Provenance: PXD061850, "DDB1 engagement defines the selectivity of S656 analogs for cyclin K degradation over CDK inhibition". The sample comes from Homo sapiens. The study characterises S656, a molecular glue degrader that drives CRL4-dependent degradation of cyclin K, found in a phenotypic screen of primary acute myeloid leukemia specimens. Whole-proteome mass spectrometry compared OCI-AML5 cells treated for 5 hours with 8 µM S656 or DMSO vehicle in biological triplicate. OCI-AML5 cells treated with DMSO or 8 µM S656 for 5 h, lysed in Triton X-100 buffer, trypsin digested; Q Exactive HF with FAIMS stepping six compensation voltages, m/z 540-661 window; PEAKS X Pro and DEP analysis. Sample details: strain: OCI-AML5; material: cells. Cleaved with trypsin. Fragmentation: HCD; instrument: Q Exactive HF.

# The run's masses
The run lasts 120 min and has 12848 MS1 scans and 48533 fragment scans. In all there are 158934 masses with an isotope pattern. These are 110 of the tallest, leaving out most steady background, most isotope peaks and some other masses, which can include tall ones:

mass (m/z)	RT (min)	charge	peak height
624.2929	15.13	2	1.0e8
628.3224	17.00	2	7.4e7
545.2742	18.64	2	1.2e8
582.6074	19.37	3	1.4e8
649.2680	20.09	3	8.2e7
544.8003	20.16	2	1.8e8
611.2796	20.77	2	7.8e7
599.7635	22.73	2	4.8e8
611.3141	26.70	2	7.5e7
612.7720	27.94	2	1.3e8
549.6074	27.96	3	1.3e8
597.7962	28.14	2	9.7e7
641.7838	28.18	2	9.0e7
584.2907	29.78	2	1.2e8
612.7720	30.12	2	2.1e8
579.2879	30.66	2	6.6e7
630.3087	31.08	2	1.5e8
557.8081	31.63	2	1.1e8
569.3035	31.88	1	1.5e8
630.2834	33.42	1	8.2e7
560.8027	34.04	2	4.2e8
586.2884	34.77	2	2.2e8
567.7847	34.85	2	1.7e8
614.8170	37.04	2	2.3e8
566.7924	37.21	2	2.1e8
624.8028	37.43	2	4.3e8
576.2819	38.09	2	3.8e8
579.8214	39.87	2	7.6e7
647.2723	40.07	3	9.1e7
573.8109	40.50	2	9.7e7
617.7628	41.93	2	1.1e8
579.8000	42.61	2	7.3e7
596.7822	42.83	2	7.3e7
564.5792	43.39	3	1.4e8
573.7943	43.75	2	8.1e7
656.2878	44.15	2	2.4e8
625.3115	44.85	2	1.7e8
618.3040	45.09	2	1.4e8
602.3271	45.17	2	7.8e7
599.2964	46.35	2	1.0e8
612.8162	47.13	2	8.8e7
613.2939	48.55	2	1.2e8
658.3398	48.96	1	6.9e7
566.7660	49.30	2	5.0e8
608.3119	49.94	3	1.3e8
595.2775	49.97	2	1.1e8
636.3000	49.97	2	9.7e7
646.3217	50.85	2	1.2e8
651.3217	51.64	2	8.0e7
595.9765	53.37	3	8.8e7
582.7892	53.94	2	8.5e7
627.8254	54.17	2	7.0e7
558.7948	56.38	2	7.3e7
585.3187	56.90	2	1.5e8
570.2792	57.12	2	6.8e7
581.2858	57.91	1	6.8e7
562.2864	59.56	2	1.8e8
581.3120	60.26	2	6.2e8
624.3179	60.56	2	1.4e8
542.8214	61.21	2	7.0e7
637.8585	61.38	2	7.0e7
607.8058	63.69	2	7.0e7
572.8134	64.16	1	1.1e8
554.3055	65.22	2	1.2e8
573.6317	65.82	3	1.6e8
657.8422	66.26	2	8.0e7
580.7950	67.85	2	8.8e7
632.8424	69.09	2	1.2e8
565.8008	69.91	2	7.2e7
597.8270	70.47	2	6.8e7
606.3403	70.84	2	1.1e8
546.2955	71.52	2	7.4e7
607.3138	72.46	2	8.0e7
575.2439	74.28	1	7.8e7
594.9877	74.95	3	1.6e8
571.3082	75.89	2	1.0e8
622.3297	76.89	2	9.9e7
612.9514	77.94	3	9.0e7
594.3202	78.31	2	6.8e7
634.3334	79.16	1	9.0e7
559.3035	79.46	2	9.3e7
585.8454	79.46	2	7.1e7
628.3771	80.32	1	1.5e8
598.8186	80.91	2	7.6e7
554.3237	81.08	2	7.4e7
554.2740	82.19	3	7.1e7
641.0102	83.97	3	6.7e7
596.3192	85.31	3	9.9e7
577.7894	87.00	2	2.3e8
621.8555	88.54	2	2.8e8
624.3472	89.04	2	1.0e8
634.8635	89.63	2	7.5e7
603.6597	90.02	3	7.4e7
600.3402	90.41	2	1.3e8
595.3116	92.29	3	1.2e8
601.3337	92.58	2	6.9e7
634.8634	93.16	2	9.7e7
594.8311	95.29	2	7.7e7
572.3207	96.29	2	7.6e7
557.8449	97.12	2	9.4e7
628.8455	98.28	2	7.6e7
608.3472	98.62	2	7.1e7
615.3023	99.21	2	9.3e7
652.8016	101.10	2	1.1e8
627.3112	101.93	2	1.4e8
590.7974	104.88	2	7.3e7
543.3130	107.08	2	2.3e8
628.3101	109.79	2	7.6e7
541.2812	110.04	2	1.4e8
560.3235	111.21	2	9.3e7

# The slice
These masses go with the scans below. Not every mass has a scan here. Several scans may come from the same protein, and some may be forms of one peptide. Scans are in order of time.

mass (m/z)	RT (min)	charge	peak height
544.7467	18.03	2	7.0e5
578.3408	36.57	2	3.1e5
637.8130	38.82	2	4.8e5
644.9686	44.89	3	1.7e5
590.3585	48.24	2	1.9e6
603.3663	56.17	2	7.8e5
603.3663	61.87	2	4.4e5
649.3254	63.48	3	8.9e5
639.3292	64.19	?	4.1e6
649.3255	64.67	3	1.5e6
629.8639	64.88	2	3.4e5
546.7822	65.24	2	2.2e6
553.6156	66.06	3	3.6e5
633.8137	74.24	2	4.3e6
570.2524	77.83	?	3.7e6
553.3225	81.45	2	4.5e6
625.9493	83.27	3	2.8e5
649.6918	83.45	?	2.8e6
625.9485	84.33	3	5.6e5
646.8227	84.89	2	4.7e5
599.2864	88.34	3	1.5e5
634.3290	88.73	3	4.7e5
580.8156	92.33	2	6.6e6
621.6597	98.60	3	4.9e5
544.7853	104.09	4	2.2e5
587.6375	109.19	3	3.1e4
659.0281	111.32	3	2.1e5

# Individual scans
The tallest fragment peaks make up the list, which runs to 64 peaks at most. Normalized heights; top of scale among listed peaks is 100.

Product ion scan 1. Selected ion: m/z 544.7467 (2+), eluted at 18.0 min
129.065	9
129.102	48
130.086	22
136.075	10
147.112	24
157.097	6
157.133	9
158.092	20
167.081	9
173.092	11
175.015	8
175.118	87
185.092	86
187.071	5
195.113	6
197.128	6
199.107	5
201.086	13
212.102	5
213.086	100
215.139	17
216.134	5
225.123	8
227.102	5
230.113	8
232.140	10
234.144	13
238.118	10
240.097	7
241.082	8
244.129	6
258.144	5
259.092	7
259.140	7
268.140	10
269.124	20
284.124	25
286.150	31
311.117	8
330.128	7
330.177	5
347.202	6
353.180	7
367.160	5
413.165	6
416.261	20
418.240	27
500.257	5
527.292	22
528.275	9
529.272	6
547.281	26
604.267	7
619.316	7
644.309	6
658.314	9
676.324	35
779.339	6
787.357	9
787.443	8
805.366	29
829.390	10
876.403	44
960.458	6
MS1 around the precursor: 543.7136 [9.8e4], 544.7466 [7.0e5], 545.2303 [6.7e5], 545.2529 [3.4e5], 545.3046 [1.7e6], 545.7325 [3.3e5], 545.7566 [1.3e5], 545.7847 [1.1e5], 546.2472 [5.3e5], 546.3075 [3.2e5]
What each peak is: 175.118 y1 +R, 347.202 y3 +AT, 418.240 y4 +A, 547.281 y5 +E, 676.324 y6 +E, 805.366 y7 +E, 876.403 y8 +A, 213.086 b2 +[+26.0157]-AD, 284.124 b3 +A, 413.165 b4 +E, 158.092 y1-NH3, 259.140 y2-NH3, 330.177 y3-NH3, 529.272 y5-H2O, 658.314 y6-H2O, 787.357 y7-H2O, 185.092 a2, 173.092 int. AT, 187.071 int. DA, 201.086 int. AE, 241.082 int. EE-H2O, 244.129 int. AAT, 259.092 int. EE, 330.128 int. AEE
Best candidate: [+26.0157]-ADAEEEAATR (fairly confident)
From: Cytoplasmic dynein 1 intermediate chain 2 (DYNC1I2, Q13409)

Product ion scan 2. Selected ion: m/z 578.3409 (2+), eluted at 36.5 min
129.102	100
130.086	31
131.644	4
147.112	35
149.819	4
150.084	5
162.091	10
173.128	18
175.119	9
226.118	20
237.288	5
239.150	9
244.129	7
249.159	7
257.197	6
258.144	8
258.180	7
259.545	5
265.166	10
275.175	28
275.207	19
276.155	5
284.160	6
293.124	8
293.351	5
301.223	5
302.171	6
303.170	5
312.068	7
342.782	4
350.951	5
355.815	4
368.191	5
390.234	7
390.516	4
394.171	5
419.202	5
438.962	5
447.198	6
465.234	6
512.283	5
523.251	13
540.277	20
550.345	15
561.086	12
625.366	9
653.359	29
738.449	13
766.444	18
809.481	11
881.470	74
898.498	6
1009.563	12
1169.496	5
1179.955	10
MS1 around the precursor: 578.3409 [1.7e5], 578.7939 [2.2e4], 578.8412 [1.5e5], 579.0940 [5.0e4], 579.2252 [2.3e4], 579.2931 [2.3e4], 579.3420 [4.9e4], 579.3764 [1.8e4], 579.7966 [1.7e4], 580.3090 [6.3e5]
What each peak is: 147.112 y1 +K, 275.207 y2 +K, 390.234 y3 +D, 540.277 b4, 653.359 b5 +L, 766.444 b6 +I, 881.470 b7 +D, 1009.563 b8 +K, 129.102 y1-H2O, 130.086 y1-NH3, 257.197 y2-H2O, 258.180 y2-NH3, 265.166 b2-NH3, 523.251 b4-NH3, 512.283 a4, 625.366 a5, 738.449 a6
Best candidate: [+26.0157]-VREELIDKK (leaning)
From: Isoleucine--tRNA ligase, cytoplasmic (IARS1, P41252), if the peptide is right

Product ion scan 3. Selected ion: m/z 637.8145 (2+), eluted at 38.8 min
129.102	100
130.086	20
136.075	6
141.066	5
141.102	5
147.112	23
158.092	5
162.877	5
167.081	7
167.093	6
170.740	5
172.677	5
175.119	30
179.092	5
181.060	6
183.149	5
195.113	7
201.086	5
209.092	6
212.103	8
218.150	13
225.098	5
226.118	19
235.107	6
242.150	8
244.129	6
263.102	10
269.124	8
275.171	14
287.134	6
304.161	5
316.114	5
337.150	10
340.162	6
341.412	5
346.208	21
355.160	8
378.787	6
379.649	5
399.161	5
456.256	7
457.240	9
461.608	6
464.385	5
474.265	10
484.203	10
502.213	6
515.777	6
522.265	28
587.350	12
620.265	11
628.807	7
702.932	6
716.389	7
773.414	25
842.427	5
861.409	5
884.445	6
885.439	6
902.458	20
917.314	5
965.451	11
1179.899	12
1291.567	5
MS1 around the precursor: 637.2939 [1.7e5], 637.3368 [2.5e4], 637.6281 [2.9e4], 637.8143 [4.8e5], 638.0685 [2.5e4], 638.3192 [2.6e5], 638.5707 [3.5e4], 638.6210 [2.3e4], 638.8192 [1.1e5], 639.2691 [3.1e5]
What each peak is: 147.112 y1 +K, 218.150 y2 +A, 275.171 y3 +G, 346.208 y4 +A, 474.265 y5 +Q, 587.350 y6 +I, 716.389 y7 +E, 773.414 y8 +G, 902.458 y9 +E, 515.777 y10²⁺ +K, 502.213 b4, 129.102 y1-H2O, 130.086 y1-NH3, 457.240 y5-NH3, 884.445 y9-H2O, 355.160 b3-H2O, 484.203 b4-H2O, 628.807 parent-H2O²⁺, 316.114 int. EGE
Best candidate: EDKEGEIQAGAK (confident)
From: Cytoplasmic dynein 1 intermediate chain 2 (DYNC1I2, Q13409)

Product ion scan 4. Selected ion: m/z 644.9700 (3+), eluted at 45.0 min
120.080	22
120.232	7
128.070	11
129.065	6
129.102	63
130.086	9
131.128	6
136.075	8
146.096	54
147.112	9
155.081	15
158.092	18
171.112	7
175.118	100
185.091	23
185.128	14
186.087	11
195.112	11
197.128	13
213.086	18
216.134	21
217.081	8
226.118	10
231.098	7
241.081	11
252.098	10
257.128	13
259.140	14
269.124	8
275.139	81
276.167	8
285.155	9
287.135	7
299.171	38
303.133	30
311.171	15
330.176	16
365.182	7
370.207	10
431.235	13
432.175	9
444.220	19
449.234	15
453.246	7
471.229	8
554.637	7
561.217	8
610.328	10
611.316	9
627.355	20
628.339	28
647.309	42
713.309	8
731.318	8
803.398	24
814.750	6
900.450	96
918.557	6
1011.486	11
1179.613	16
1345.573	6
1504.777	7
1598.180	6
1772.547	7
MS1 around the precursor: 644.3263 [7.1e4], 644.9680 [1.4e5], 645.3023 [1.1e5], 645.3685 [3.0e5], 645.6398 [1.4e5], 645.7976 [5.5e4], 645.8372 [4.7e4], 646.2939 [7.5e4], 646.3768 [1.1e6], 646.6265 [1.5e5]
What each peak is: 175.118 y1 +R, 431.235 y3 +QQ, 647.309 y5 +SE, 803.398 y7 +GV, 900.450 y8 +P, 303.133 b2 +[+26.0157]-EF, 432.175 b3 +E, 561.217 b4 +E, 158.092 y1-NH3, 365.182 y6-NH3²⁺, 1011.486 y9-NH3, 128.070 a1, 275.139 a2, 155.081 int. PG, 216.134 int. SK, 217.081 int. ES, 226.118 int. QP, 120.080 Imm-F
Best candidate: [+26.0157]-EFEEESKQPGVSEQQR (fairly confident)
From: Metastasis-associated protein MTA2 (MTA2, O94776)

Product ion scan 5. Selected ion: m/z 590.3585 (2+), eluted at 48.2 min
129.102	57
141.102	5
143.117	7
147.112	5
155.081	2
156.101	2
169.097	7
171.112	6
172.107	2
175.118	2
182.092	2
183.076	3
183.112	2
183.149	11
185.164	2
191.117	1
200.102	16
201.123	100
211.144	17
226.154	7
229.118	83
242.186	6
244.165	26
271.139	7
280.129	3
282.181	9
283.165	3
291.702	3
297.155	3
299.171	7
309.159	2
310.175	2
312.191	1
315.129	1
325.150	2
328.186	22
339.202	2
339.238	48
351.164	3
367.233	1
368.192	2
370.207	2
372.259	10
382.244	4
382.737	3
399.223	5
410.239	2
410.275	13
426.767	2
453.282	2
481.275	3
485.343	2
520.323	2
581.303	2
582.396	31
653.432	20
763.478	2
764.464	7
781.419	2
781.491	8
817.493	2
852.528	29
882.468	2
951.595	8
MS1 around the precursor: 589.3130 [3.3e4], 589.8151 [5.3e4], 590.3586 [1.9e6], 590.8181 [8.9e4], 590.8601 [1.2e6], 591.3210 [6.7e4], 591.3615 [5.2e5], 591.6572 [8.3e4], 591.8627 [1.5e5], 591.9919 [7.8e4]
What each peak is: 147.112 y1 +K, 244.165 y2 +P, 372.259 y3 +K, 485.343 y4 +L, 582.396 y5 +P, 291.702 y5²⁺, 653.432 y6 +A, 781.491 y7 +Q, 852.528 y8 +A, 426.767 y8²⁺, 951.595 y9 +V, 229.118 b2 +DL, 328.186 b3 +V, 399.223 b4 +A, 129.102 y1-H2O, 226.154 y2-H2O, 764.464 y7-NH3, 382.737 y7-NH3²⁺, 310.175 b3-H2O, 201.123 a2, 141.102 int. AP-CO, 143.117 int. VA-CO, 169.097 int. AP, 171.112 int. VA, 172.107 int. AQ-CO, 183.149 int. PL-CO, 200.102 int. AQ, 211.144 int. PL, 242.186 int. LK, 271.139 int. AQA, 282.181 int. APL, 297.155 int. QAP, 299.171 int. VAQ, 339.238 int. PLK, 368.192 int. AQAP, 370.207 int. VAQA, 410.239 int. QAPL, 410.275 int. APLK
Best candidate: DLVAQAPLKPK (confident)
From: Metastasis-associated protein MTA2 (MTA2, O94776)

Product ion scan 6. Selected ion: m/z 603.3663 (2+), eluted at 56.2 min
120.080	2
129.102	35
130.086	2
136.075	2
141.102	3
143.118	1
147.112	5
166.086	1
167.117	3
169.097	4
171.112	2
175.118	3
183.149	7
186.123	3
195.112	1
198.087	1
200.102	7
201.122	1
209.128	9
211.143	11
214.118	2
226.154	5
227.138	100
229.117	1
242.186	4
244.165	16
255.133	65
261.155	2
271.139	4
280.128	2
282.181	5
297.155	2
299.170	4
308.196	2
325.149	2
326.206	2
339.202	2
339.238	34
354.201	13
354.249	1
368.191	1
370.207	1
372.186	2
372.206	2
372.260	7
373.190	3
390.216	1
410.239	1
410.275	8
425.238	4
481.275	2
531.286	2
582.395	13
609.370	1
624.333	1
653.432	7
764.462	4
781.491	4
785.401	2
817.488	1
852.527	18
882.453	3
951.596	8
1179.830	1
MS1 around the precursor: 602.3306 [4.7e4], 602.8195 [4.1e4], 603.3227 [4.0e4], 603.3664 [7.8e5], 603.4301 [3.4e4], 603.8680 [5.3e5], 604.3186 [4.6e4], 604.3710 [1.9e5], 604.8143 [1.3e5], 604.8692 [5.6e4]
Compared with scan 5, the neutral mass is about 26.02 Da heavier. Recurring here: that scan's y1, y2, y3, y5, y6, y7, y8 and y9. Moved by the same mass: scan 5's b2 to 255.133, b3 to 354.201, b4 to 425.238.
What each peak is: 147.112 y1 +K, 244.165 y2 +P, 372.260 y3 +K, 582.395 y5 +PL, 653.432 y6 +A, 781.491 y7 +Q, 852.527 y8 +A, 951.596 y9 +V, 255.133 b2 +[+26.0157]-DL, 354.201 b3 +V, 425.238 b4 +A, 624.333 b6 +QA, 129.102 y1-H2O, 130.086 y1-NH3, 226.154 y2-H2O, 354.249 y3-H2O, 764.462 y7-NH3, 227.138 a2, 326.206 a3, 141.102 int. AP-CO, 143.118 int. VA-CO, 169.097 int. AP, 171.112 int. VA, 183.149 int. PL-CO, 200.102 int. AQ, 211.143 int. PL, 242.186 int. LK, 271.139 int. AQA, 282.181 int. APL, 297.155 int. QAP, 299.170 int. VAQ, 339.238 int. PLK, 368.191 int. AQAP, 370.207 int. VAQA, 410.239 int. QAPL, 410.275 int. APLK
Best candidate: [+26.0157]-DLVAQAPLKPK (fairly confident)
From: Metastasis-associated protein MTA2 (MTA2, O94776)

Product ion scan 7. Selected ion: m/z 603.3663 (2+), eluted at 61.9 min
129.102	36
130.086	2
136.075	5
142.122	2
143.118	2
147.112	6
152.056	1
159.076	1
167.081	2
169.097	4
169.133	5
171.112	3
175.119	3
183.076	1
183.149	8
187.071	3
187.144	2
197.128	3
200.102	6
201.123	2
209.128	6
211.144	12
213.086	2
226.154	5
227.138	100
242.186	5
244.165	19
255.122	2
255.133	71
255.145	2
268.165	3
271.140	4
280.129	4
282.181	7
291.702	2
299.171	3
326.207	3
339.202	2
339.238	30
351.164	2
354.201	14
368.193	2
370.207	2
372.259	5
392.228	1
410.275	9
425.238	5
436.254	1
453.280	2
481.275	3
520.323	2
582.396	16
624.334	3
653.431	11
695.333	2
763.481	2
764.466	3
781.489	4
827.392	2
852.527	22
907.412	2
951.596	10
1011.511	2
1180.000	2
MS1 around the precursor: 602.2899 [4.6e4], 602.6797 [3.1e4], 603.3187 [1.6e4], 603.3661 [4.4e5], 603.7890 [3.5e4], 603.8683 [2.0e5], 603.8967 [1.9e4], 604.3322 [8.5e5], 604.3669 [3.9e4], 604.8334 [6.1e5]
The same precursor as scan 6, but 6 min later. Recurring here: that scan's y1, y2, y3, y5, y6, y7, y8 and y9.
What each peak is: 147.112 y1 +K, 244.165 y2 +P, 372.259 y3 +K, 582.396 y5 +PL, 291.702 y5²⁺, 653.431 y6 +A, 781.489 y7 +Q, 852.527 y8 +A, 951.596 y9 +V, 255.133 b2 +[+26.0157]-DL, 354.201 b3 +V, 425.238 b4 +A, 624.334 b6 +QA, 129.102 y1-H2O, 130.086 y1-NH3, 226.154 y2-H2O, 764.466 y7-NH3, 227.138 a2, 326.207 a3, 143.118 int. VA-CO, 169.097 int. AP, 171.112 int. VA, 183.149 int. PL-CO, 200.102 int. AQ, 211.144 int. PL, 242.186 int. LK, 271.140 int. AQA, 282.181 int. APL, 299.171 int. VAQ, 339.238 int. PLK, 368.193 int. AQAP, 370.207 int. VAQA, 410.275 int. APLK
Best candidate: [+26.0157]-DLVAQAPLKPK (fairly confident)
From: Metastasis-associated protein MTA2 (MTA2, O94776)

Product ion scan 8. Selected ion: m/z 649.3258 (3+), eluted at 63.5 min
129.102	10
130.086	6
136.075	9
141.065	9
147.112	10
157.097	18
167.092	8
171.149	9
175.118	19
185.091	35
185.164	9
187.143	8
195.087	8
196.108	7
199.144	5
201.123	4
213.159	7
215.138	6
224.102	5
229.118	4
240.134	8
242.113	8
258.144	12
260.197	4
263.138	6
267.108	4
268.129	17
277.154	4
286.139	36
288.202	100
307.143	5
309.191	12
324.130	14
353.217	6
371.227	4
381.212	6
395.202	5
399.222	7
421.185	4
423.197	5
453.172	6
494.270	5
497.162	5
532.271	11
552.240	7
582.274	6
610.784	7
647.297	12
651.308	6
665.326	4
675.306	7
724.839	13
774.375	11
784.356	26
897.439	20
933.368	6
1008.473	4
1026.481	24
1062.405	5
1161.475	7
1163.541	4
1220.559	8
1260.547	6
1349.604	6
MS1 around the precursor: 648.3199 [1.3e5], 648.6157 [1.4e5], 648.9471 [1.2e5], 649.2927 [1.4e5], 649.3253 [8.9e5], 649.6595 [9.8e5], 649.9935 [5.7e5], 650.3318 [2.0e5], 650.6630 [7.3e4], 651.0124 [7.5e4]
What each peak is: 175.118 y1 +R, 288.202 y2 +I, 532.271 y4 +ED, 647.297 y5 +D, 784.356 y6 +H, 897.439 y7 +L, 1026.481 y8 +E, 1163.541 y9 +H, 582.274 y9²⁺, 1220.559 y10 +G, 610.784 y10²⁺, 1349.604 y11 +E, 675.306 y11²⁺, 724.839 y12²⁺ +V, 774.375 y13²⁺ +V, 185.091 b2 +[+26.0157]-TG, 286.139 b3 +T, 399.222 b4 +I, 1008.473 y8-H2O, 268.129 b3-H2O, 381.212 b4-H2O, 157.097 a2, 258.144 a3, 371.227 a4, 167.092 int. GH-CO, 171.149 int. VV-CO, 185.164 int. IV-CO, 187.143 int. TI-CO, 195.087 int. GH, 199.144 int. VV, 201.123 int. VE-CO, 213.159 int. IV, 215.138 int. TI, 229.118 int. VE, 267.108 int. HE, 324.130 int. EGH, 423.197 int. VEGH, 453.172 int. EGHE, 497.162 int. HDED
Best candidate: [+26.0157]-TGTIVVEGHELHDEDIR (fairly confident)
From: Isoleucine--tRNA ligase, cytoplasmic (IARS1, P41252)

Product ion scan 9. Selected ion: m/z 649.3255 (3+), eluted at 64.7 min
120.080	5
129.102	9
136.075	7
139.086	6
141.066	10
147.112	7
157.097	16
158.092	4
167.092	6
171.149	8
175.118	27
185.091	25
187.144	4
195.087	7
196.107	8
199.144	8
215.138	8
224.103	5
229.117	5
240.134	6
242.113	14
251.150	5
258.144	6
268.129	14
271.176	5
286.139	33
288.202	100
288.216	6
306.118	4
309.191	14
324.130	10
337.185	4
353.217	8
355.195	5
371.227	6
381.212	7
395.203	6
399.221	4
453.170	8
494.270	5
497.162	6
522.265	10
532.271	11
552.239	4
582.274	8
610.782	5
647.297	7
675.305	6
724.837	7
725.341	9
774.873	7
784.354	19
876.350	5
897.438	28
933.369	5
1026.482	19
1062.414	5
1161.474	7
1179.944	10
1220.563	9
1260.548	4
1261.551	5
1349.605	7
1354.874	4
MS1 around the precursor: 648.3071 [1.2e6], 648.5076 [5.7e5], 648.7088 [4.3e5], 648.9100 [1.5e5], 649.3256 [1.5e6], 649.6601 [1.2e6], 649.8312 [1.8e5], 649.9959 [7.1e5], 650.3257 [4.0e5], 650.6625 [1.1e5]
Same precursor as scan 8. The peaks in common include that scan's y7, y8, y9²⁺, y10, y10²⁺, y11, y11²⁺ and y12²⁺.
What each peak is: 175.118 y1 +R, 288.202 y2 +I, 532.271 y4 +ED, 647.297 y5 +D, 784.354 y6 +H, 897.438 y7 +L, 1026.482 y8 +E, 582.274 y9²⁺ +H, 1220.563 y10 +G, 610.782 y10²⁺, 1349.605 y11 +E, 675.305 y11²⁺, 724.837 y12²⁺ +V, 185.091 b2 +[+26.0157]-TG, 286.139 b3 +T, 399.221 b4 +I, 158.092 y1-NH3, 271.176 y2-NH3, 268.129 b3-H2O, 381.212 b4-H2O, 157.097 a2, 258.144 a3, 371.227 a4, 167.092 int. GH-CO, 171.149 int. VV-CO, 187.144 int. TI-CO, 195.087 int. GH, 199.144 int. VV, 215.138 int. TI, 229.117 int. VE, 251.150 int. LH, 306.118 int. EGH-H2O, 324.130 int. EGH, 453.170 int. EGHE, 497.162 int. HDED, 725.341 y12²⁺ iso1
Best candidate: [+26.0157]-TGTIVVEGHELHDEDIR (fairly confident)
From: Isoleucine--tRNA ligase, cytoplasmic (IARS1, P41252)

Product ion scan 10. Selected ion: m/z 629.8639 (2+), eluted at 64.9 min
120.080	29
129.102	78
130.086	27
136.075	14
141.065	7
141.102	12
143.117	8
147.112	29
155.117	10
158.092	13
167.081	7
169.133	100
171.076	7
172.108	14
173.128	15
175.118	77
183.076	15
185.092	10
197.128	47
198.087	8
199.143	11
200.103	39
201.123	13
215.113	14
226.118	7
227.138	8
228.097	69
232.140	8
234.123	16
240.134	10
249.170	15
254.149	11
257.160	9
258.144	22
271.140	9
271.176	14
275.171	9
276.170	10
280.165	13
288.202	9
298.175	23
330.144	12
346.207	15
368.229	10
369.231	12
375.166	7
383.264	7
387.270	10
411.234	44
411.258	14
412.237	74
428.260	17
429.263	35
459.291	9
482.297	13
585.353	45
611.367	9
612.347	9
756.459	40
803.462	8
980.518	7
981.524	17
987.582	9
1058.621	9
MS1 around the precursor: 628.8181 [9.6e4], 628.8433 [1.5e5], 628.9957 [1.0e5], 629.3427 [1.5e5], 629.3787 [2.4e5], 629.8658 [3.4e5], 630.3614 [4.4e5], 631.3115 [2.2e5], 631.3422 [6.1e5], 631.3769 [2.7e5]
What each peak is: 147.112 y1 +K, 275.171 y2 +Q, 346.207 y3 +A, 459.291 y4 +L, 756.459 y7 +PSL, 228.097 b2 +[+26.0157]-SN, 375.166 b3 +F, 129.102 y1-H2O, 130.086 y1-NH3, 257.160 y2-H2O, 258.144 y2-NH3, 200.103 a2, 280.165 int. PSL-H2O, 298.175 int. PSL, 411.258 int. PSLL, 482.297 int. PSLLA, 120.080 Imm-F
Best candidate: [+26.0157]-SNFKPSLLAQK (fairly confident)
From: AP-2 complex subunit mu (AP2M1, Q96CW1)

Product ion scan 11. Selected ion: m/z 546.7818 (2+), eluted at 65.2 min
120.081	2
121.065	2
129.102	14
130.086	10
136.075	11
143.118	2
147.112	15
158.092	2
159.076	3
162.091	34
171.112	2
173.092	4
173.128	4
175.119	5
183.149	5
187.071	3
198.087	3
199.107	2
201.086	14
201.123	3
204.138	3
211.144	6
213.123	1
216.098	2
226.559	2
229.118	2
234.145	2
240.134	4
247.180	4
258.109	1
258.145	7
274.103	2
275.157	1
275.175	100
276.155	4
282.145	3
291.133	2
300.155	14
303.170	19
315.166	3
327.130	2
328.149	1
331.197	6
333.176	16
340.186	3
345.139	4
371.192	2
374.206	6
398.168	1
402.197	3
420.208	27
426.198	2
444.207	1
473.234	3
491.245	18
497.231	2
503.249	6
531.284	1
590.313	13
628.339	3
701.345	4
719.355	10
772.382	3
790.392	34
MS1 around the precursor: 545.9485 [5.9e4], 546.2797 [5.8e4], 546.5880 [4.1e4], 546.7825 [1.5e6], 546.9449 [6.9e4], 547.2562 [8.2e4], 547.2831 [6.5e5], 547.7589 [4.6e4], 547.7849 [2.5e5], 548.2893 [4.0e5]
What each peak is: 147.112 y1 +K, 276.155 y2 +E, 333.176 y3 +G, 420.208 y4 +S, 491.245 y5 +A, 590.313 y6 +V, 719.355 y7 +E, 790.392 y8 +A, 303.170 b2 +[+26.0157]-YL, 374.206 b3 +A, 503.249 b4 +E, 129.102 y1-H2O, 130.086 y1-NH3, 258.145 y2-H2O, 315.166 y3-H2O, 402.197 y4-H2O, 473.234 y5-H2O, 701.345 y7-H2O, 772.382 y8-H2O, 162.091 a1, 275.175 a2, 143.118 int. VA-CO, 159.076 int. AS, 171.112 int. VA, 173.092 int. AE-CO, 187.071 int. GE, 198.087 int. ASG-H2O, 201.086 int. AE, 201.123 int. EV-CO, 216.098 int. ASG, 229.118 int. EV, 274.103 int. SGE, 282.145 int. AEV-H2O, 300.155 int. AEV, 345.139 int. ASGE, 371.192 int. AEVA, 136.075 Imm-Y
Best candidate: [+26.0157]-YLAEVASGEK (fairly confident)
From: 14-3-3 protein eta (YWHAH, Q04917)

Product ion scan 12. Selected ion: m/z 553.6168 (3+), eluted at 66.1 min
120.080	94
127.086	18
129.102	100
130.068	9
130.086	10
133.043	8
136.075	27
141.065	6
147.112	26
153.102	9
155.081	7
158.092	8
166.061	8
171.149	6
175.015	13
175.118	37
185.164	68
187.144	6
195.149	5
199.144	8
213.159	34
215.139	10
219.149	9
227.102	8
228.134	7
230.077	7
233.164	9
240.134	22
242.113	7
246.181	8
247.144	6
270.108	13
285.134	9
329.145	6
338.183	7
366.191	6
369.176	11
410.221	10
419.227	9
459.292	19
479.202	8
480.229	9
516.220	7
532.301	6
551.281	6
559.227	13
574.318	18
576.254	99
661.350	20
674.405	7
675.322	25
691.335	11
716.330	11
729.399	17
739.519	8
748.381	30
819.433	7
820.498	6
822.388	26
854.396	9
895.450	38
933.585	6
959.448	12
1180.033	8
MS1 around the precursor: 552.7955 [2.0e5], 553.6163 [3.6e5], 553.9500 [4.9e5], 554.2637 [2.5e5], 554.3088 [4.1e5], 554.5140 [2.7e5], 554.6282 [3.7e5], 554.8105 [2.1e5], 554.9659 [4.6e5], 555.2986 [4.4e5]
What each peak is: 175.118 y1 +R, 479.202 y4 +GSC[+57.0215], 576.254 y5 +P, 675.322 y6 +V, 822.388 y7 +F, 959.448 y8 +H, 480.229 y8²⁺, 419.227 b7²⁺, 158.092 y1-NH3, 559.227 y5-NH3, 240.134 b2-H2O, 369.176 b3-H2O, 819.433 b7-H2O, 410.221 b7-H2O²⁺, 242.113 int. PGS, 338.183 int. SIH, 120.080 Imm-F, 133.043 Imm-C(cam)
Best candidate: EKELSIHFVPGSC[+57.0215]R (fairly confident)
From: Methionine adenosyltransferase 2 subunit beta (MAT2B, Q9NZL9)

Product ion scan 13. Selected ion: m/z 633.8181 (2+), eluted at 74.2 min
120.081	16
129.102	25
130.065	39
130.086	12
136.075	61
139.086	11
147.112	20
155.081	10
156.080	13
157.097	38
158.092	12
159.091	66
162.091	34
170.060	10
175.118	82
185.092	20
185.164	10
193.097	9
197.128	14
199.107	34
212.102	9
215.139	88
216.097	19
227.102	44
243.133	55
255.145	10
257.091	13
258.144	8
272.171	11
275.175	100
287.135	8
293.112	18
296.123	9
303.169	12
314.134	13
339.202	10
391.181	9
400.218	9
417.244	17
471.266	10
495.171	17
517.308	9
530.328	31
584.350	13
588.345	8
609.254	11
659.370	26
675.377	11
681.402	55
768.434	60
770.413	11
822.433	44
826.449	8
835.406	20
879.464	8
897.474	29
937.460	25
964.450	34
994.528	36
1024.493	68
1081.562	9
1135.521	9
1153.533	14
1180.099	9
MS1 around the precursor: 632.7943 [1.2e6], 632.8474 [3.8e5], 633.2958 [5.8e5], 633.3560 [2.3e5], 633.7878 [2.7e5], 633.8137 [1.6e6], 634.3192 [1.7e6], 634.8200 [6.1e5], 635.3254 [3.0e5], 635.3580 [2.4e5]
What each peak is: 175.118 y1 +R, 417.244 y3 +LE, 530.328 y4 +I, 659.370 y5 +E, 822.433 y6 +Y, 937.460 y7 +D, 1024.493 y8 +S, 1153.533 y9 +E, 243.133 b2 +LE, 158.092 y1-NH3, 287.135 y2-NH3, 400.218 y3-NH3, 1135.521 y9-H2O, 215.139 a2, 495.171 int. ESDY, 136.075 Imm-Y
Best candidate: LESDYEILER (fairly confident)
From: Isoleucine--tRNA ligase, cytoplasmic (IARS1, P41252)
Another precursor seems to contribute: WSPESPLQAPR (2+, m/z 634.33): 272.171 y2, 471.266 y4, 584.350 y5, 681.402 y6, 768.434 y7, 897.474 y8, 994.528 y9, 1081.562 y10

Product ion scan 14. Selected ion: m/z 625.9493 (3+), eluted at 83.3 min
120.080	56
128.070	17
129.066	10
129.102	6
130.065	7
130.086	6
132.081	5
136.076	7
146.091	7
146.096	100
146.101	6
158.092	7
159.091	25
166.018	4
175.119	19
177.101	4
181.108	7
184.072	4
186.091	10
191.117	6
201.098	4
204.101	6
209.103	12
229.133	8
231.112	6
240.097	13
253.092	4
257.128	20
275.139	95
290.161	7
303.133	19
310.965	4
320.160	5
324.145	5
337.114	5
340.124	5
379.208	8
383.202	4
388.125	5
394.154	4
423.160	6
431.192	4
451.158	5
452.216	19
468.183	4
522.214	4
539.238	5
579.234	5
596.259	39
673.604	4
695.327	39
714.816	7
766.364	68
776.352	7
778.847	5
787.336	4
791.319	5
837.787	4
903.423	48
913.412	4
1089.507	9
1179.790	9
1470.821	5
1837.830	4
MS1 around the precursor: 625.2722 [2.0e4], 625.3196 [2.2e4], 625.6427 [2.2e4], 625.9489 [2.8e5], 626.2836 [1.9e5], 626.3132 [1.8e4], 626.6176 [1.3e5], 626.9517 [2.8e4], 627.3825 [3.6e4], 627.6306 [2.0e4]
What each peak is: 175.119 y1 +R, 379.208 y3 +GF, 539.238 y4 +C[+57.0215], 596.259 y5 +G, 695.327 y6 +V, 766.364 y7 +A, 903.423 y8 +H, 452.216 y8²⁺, 1089.507 y9 +W, 303.133 b2 +[+26.0157]-EF, 431.192 b3 +Q, 787.336 b6 +QNN, 158.092 y1-NH3, 522.214 y4-NH3, 579.234 y5-NH3, 714.816 y12-NH3²⁺, 778.847 y13-NH3²⁺, 128.070 a1, 275.139 a2, 181.108 int. HA-CO, 209.103 int. HA, 324.145 int. WH, 120.080 Imm-F, 159.091 Imm-W
Best candidate: [+26.0157]-EFQQNNWHAVGC[+57.0215]GFR (fairly confident)
From: Methionine adenosyltransferase 2 subunit beta (MAT2B, Q9NZL9)

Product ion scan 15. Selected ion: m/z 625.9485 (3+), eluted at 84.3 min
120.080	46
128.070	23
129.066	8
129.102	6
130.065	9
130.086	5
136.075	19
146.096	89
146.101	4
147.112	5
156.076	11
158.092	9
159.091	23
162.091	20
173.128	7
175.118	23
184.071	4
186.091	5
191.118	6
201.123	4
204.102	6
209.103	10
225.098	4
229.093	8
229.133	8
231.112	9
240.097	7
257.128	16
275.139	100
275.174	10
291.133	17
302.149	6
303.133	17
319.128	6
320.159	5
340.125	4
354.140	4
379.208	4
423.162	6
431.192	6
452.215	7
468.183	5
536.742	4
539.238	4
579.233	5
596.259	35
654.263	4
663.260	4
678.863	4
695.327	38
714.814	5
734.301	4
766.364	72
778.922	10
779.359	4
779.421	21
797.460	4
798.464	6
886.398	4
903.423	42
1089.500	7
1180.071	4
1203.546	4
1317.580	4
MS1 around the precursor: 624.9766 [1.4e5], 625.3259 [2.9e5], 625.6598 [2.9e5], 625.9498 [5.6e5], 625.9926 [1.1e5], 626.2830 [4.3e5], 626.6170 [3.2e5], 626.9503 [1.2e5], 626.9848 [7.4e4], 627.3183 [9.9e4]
Same precursor as scan 14. Recurring here: scan 14's y3, y4, y5, y6, y7, y8, y8²⁺ and y9.
What each peak is: 175.118 y1 +R, 379.208 y3 +GF, 539.238 y4 +C[+57.0215], 596.259 y5 +G, 695.327 y6 +V, 766.364 y7 +A, 903.423 y8 +H, 452.215 y8²⁺, 1089.500 y9 +W, 1203.546 y10 +N, 1317.580 y11 +N, 303.133 b2 +[+26.0157]-EF, 431.192 b3 +Q, 158.092 y1-NH3, 579.233 y5-NH3, 886.398 y8-NH3, 536.742 y9-NH3²⁺, 714.814 y12-NH3²⁺, 128.070 a1, 275.139 a2, 209.103 int. HA, 229.093 int. NN, 120.080 Imm-F, 159.091 Imm-W
Best candidate: [+26.0157]-EFQQNNWHAVGC[+57.0215]GFR (fairly confident)
From: Methionine adenosyltransferase 2 subunit beta (MAT2B, Q9NZL9)

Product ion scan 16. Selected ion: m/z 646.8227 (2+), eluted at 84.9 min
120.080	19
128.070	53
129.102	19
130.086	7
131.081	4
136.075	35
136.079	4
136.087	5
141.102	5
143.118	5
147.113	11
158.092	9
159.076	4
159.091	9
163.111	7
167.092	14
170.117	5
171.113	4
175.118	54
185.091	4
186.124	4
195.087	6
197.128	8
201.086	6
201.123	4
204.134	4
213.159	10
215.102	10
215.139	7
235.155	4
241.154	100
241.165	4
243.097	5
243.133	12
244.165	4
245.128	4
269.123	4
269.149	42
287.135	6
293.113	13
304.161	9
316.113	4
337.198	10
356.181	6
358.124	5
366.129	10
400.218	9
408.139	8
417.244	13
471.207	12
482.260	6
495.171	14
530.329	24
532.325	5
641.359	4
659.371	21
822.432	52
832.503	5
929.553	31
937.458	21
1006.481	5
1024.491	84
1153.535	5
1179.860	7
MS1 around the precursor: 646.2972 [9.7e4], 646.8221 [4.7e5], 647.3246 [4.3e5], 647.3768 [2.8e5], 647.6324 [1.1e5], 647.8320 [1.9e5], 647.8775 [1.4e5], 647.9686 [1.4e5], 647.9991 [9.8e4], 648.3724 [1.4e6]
Compared with scan 13, this peptide measures about 26.01 Da heavier. Shared peaks include that scan's y1, y3, y4, y5, y6, y7, y8 and y9. Shifted by that mass: that scan's b2 to 269.149.
What each peak is: 175.118 y1 +R, 304.161 y2 +E, 417.244 y3 +L, 530.329 y4 +I, 659.371 y5 +E, 822.432 y6 +Y, 937.458 y7 +D, 1024.491 y8 +S, 1153.535 y9 +E, 269.149 b2 +[+26.0157]-LE, 356.181 b3 +S, 471.207 b4 +D, 158.092 y1-NH3, 287.135 y2-NH3, 400.218 y3-NH3, 641.359 y5-H2O, 1006.481 y8-H2O, 241.154 a2, 215.139 int. EI-CO, 243.133 int. EI, 293.113 int. YE, 366.129 int. SDY, 408.139 int. DYE, 495.171 int. ESDY, 136.075 Imm-Y
Best candidate: [+26.0157]-LESDYEILER (fairly confident)
From: Isoleucine--tRNA ligase, cytoplasmic (IARS1, P41252)

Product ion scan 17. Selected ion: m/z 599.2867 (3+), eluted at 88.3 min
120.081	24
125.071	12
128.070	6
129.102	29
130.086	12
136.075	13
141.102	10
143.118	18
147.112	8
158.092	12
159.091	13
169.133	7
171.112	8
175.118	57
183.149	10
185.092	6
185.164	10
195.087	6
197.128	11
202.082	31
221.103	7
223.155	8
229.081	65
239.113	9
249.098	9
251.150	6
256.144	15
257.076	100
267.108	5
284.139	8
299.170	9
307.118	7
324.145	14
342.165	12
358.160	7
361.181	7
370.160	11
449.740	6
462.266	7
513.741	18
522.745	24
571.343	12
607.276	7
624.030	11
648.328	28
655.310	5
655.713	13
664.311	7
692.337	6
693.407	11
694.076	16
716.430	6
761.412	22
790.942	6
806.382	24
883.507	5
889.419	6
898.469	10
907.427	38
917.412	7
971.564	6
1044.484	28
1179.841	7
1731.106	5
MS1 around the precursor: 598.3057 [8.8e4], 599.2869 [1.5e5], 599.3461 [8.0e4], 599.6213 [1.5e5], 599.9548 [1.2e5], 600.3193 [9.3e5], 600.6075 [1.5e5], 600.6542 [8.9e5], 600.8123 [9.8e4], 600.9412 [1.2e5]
What each peak is: 175.118 y1 +R, 361.181 y3 +AD, 806.382 y7, 907.427 y8 +T, 1044.484 y9 +H, 522.745 y9²⁺, 664.311 y11²⁺ +PW, 257.076 b2 +[+26.0157]-DD, 370.160 b3 +I, 889.419 b7, 158.092 y1-NH3, 513.741 y9-H2O²⁺, 607.276 y10-NH3²⁺, 655.310 y11-H2O²⁺, 229.081 a2, 342.165 a3, 143.118 int. VA-CO, 169.133 int. VP-CO, 171.112 int. VA, 197.128 int. VP, 221.103 int. HT-H2O, 239.113 int. HT, 256.144 int. PW-CO, 284.139 int. PW, 299.170 int. QVA, 324.145 int. WH, 159.091 Imm-W
Best candidate: [+26.0157]-DDIVPWHTSMQVADR (fairly confident)
From: Palmitoyl-protein thioesterase ABHD10, mitochondrial (ABHD10, Q9NUJ1)

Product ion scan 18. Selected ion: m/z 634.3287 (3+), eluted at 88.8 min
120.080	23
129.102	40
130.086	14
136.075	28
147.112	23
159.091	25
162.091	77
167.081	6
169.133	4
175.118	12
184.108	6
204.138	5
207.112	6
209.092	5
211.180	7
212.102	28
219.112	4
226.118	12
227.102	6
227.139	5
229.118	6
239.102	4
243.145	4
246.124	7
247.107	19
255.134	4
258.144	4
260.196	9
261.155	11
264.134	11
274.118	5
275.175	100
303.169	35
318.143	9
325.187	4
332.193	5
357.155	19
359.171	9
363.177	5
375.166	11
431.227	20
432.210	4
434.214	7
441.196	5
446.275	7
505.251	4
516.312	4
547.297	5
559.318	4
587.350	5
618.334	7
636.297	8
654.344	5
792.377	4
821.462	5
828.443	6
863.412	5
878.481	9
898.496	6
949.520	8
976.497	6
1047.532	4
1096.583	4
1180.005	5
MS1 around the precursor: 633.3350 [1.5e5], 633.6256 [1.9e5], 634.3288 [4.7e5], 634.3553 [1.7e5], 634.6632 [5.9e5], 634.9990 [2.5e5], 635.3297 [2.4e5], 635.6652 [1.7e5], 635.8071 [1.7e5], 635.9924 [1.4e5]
What each peak is: 147.112 y1 +K, 261.155 y2 +N, 332.193 y3 +A, 516.312 y5 +AL, 587.350 y6 +A, 821.462 y8 +PH, 878.481 y9 +G, 949.520 y10 +A, 1096.583 y11 +F, 654.344 y13²⁺ +PN, 303.169 b2 +[+26.0157]-LY, 431.227 b3 +Q, 129.102 y1-H2O, 130.086 y1-NH3, 243.145 y2-H2O, 275.175 a2, 226.118 int. AGP, 359.171 int. PNF, 363.177 int. AGPH, 375.166 int. YPN, 120.080 Imm-F, 136.075 Imm-Y
Best candidate: [+26.0157]-LYQYPNFAGPHAALANK (fairly confident)
From: Eukaryotic translation initiation factor 2A (EIF2A, Q9BY44)

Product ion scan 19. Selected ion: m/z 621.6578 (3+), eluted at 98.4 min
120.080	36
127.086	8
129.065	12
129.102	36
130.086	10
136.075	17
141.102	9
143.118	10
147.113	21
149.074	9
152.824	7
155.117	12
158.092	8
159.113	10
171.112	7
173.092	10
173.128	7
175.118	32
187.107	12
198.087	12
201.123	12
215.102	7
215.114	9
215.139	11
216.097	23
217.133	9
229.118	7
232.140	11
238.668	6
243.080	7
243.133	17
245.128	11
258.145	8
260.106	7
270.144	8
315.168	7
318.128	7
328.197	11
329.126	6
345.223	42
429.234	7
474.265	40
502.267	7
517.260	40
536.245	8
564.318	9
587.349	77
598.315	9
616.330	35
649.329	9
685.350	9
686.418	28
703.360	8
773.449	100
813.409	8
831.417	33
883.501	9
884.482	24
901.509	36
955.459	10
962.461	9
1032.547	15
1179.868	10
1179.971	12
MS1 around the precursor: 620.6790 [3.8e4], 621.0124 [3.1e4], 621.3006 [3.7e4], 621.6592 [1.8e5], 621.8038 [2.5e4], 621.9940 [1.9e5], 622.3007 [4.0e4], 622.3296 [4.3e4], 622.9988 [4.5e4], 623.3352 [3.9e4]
What each peak is: 175.118 y1 +R, 232.140 y2 +G, 345.223 y3 +L, 474.265 y4 +E, 587.349 y5 +I, 686.418 y6 +V, 773.449 y7 +S, 901.509 y8 +Q, 1032.547 y9 +M, 502.267 y14³⁺, 517.260 b5, 616.330 b6 +V, 703.360 b7 +S, 831.417 b8 +Q, 962.461 b9 +M, 158.092 y1-NH3, 215.114 y2-NH3, 328.197 y3-NH3, 883.501 y8-H2O, 884.482 y8-NH3, 215.102 b4-NH3²⁺, 598.315 b6-H2O, 685.350 b7-H2O, 813.409 b8-H2O, 143.118 int. AV-CO, 159.113 int. VS-CO, 171.112 int. AV, 187.107 int. VS, 198.087 int. SQ-H2O, 215.139 int. IE-CO, 216.097 int. SQ, 243.133 int. IE, 258.145 int. SAV, 260.106 int. QM, 315.168 int. VSQ, 318.128 int. TES, 429.234 int. SVIE
Best candidate: KTESAVSQMQSVIELGR (confident)
From: Isoleucine--tRNA ligase, cytoplasmic (IARS1, P41252)

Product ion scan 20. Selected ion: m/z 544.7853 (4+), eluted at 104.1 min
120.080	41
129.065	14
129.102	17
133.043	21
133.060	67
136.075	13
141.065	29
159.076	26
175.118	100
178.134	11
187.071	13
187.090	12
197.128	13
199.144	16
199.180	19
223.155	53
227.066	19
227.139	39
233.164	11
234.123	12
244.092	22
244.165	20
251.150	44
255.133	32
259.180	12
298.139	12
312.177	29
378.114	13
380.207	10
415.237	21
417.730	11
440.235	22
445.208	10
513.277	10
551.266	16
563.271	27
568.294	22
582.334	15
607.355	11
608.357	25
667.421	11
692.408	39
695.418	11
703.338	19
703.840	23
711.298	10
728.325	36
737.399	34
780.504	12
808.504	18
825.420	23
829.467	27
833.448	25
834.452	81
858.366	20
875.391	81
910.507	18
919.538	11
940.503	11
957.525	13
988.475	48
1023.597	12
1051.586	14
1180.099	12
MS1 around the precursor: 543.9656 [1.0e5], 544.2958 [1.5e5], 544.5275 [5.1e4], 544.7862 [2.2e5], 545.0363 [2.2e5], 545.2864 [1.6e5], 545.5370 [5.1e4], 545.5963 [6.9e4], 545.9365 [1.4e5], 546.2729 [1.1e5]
What each peak is: 175.118 y1 +R, 312.177 y2 +H, 440.235 y3 +Q, 568.294 y4 +Q, 728.325 y5 +C[+57.0215], 875.391 y6 +F, 988.475 y7 +L, 563.271 y8²⁺ +H, 244.092 b2 +DQ, 513.277 b4 +LR, 825.420 b7 +PSQ, 1051.586 b9 +LL, 551.266 y4-NH3, 711.298 y5-NH3, 858.366 y6-NH3, 227.066 b2-NH3, 1023.597 a9, 120.080 Imm-F, 133.043 Imm-C(cam)
Best candidate: DQLRPSQLLHLFC[+57.0215]QQHR (confident)
From: Dysferlin (DYSF, O75923)

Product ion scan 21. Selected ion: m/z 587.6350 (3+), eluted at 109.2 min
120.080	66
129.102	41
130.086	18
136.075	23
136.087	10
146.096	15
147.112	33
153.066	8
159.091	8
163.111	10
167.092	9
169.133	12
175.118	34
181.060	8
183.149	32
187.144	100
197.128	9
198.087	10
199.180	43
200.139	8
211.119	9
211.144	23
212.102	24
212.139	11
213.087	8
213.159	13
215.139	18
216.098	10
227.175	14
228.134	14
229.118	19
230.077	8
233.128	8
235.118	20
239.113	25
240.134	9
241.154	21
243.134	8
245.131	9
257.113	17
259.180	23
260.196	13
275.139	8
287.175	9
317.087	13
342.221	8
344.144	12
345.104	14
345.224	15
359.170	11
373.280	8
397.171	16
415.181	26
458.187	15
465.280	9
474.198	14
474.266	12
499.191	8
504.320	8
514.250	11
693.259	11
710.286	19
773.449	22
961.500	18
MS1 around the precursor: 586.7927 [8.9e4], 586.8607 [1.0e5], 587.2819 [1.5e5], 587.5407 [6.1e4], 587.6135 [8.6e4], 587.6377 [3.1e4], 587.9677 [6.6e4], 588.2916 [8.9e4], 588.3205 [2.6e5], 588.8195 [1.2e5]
Relative to scan 19, this peptide measures about 102.07 Da lighter. Recurring here: that scan's y1, y3, y4 and y7. Shifted by that mass: that scan's b5 to 415.181 (b4 here), b6 to 514.250 (b5 here).
What each peak is: 175.118 y1 +R, 345.224 y3 +LG, 474.266 y4 +E, 773.449 y7 +SVI, 257.113 b2 +[+26.0157]-TE, 344.144 b3 +S, 415.181 b4 +A, 514.250 b5 +V, 397.171 b4-H2O, 229.118 a2
Best candidate: [+26.0157]-TESAVSQMQSVIELGR (fairly confident)
From: Isoleucine--tRNA ligase, cytoplasmic (IARS1, P41252)

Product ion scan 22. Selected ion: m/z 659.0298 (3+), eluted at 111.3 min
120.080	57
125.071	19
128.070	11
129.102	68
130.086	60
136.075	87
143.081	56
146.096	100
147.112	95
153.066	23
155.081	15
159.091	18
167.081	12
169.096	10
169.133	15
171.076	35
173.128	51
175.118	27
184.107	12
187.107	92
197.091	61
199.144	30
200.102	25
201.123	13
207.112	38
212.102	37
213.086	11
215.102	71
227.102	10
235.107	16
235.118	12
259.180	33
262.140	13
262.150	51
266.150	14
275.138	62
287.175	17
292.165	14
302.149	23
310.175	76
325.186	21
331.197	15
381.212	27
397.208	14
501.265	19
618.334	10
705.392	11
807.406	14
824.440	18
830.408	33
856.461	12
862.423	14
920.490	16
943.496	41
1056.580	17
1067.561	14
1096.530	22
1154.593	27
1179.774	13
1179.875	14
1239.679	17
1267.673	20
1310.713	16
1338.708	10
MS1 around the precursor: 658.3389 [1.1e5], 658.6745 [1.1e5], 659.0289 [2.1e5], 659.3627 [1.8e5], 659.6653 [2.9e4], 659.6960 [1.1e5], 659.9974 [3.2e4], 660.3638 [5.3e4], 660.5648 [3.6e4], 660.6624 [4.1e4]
What each peak is: 147.112 y1 +K, 310.175 y2 +Y, 381.212 y3 +A, 705.392 y6 +PNL, 824.440 y14²⁺, 128.070 b1 +[+26.0157]-T, 215.102 b2 +S, 129.102 y1-H2O, 130.086 y1-NH3, 292.165 y2-H2O, 197.091 b2-H2O, 397.208 b4-H2O, 187.107 a2, 325.186 int. LPN, 120.080 Imm-F, 136.075 Imm-Y
Best candidate: [+26.0157]-TSLSFLNRPDLPNLAYK (tentative)
From: Palmitoyl-protein thioesterase ABHD10, mitochondrial (ABHD10, Q9NUJ1), if the peptide is right

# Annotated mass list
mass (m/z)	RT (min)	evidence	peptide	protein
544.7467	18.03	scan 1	[+26.0157]-ADAEEEAATR	DYNC1I2
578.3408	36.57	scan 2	[+26.0157]-VREELIDKK (uncertain)	IARS1, if the peptide is right
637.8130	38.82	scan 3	EDKEGEIQAGAK	DYNC1I2
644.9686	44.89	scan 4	[+26.0157]-EFEEESKQPGVSEQQR	MTA2
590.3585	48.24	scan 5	DLVAQAPLKPK	MTA2
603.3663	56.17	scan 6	[+26.0157]-DLVAQAPLKPK	MTA2
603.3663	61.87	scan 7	[+26.0157]-DLVAQAPLKPK	MTA2
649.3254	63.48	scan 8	[+26.0157]-TGTIVVEGHELHDEDIR	IARS1
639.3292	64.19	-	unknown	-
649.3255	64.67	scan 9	[+26.0157]-TGTIVVEGHELHDEDIR	IARS1
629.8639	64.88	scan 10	[+26.0157]-SNFKPSLLAQK	AP2M1
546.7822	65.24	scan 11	[+26.0157]-YLAEVASGEK	YWHAH
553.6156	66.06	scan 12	EKELSIHFVPGSC[+57.0215]R	MAT2B
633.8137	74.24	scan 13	LESDYEILER	IARS1
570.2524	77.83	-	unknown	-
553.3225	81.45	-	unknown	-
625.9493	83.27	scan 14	[+26.0157]-EFQQNNWHAVGC[+57.0215]GFR	MAT2B
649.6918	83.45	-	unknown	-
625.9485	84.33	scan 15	[+26.0157]-EFQQNNWHAVGC[+57.0215]GFR	MAT2B
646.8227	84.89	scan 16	[+26.0157]-LESDYEILER	IARS1
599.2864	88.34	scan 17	[+26.0157]-DDIVPWHTSMQVADR	ABHD10
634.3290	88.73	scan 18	[+26.0157]-LYQYPNFAGPHAALANK	EIF2A
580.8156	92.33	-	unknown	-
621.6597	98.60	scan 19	KTESAVSQMQSVIELGR	IARS1
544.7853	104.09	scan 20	DQLRPSQLLHLFC[+57.0215]QQHR	DYSF
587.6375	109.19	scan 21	[+26.0157]-TESAVSQMQSVIELGR	IARS1
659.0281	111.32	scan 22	[+26.0157]-TSLSFLNRPDLPNLAYK (only a guess)	ABHD10, if the peptide is right

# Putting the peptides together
- Scans 1 and 3: 2 peptides of Cytoplasmic dynein 1 intermediate chain 2 (DYNC1I2, Q13409). These scans cover residues 253-264 and 626-635 of its 638 residues.
- Scans 4, 5, 6 and 7: 2 peptides of Metastasis-associated protein MTA2 (MTA2, O94776). These scans cover residues 65-80 and 523-533 of its 668 residues.
- Scans 8, 9, 13, 16, 19 and 21: 4 peptides of Isoleucine--tRNA ligase, cytoplasmic (IARS1, P41252). These scans cover residues 269-278, 817-833 and 930-946 of its 1262 residues. Scan 2 may belong here too.
- Scans 12, 14 and 15: 2 peptides of Methionine adenosyltransferase 2 subunit beta (MAT2B, Q9NZL9). These scans cover residues 5-18 and 47-61 of its 334 residues.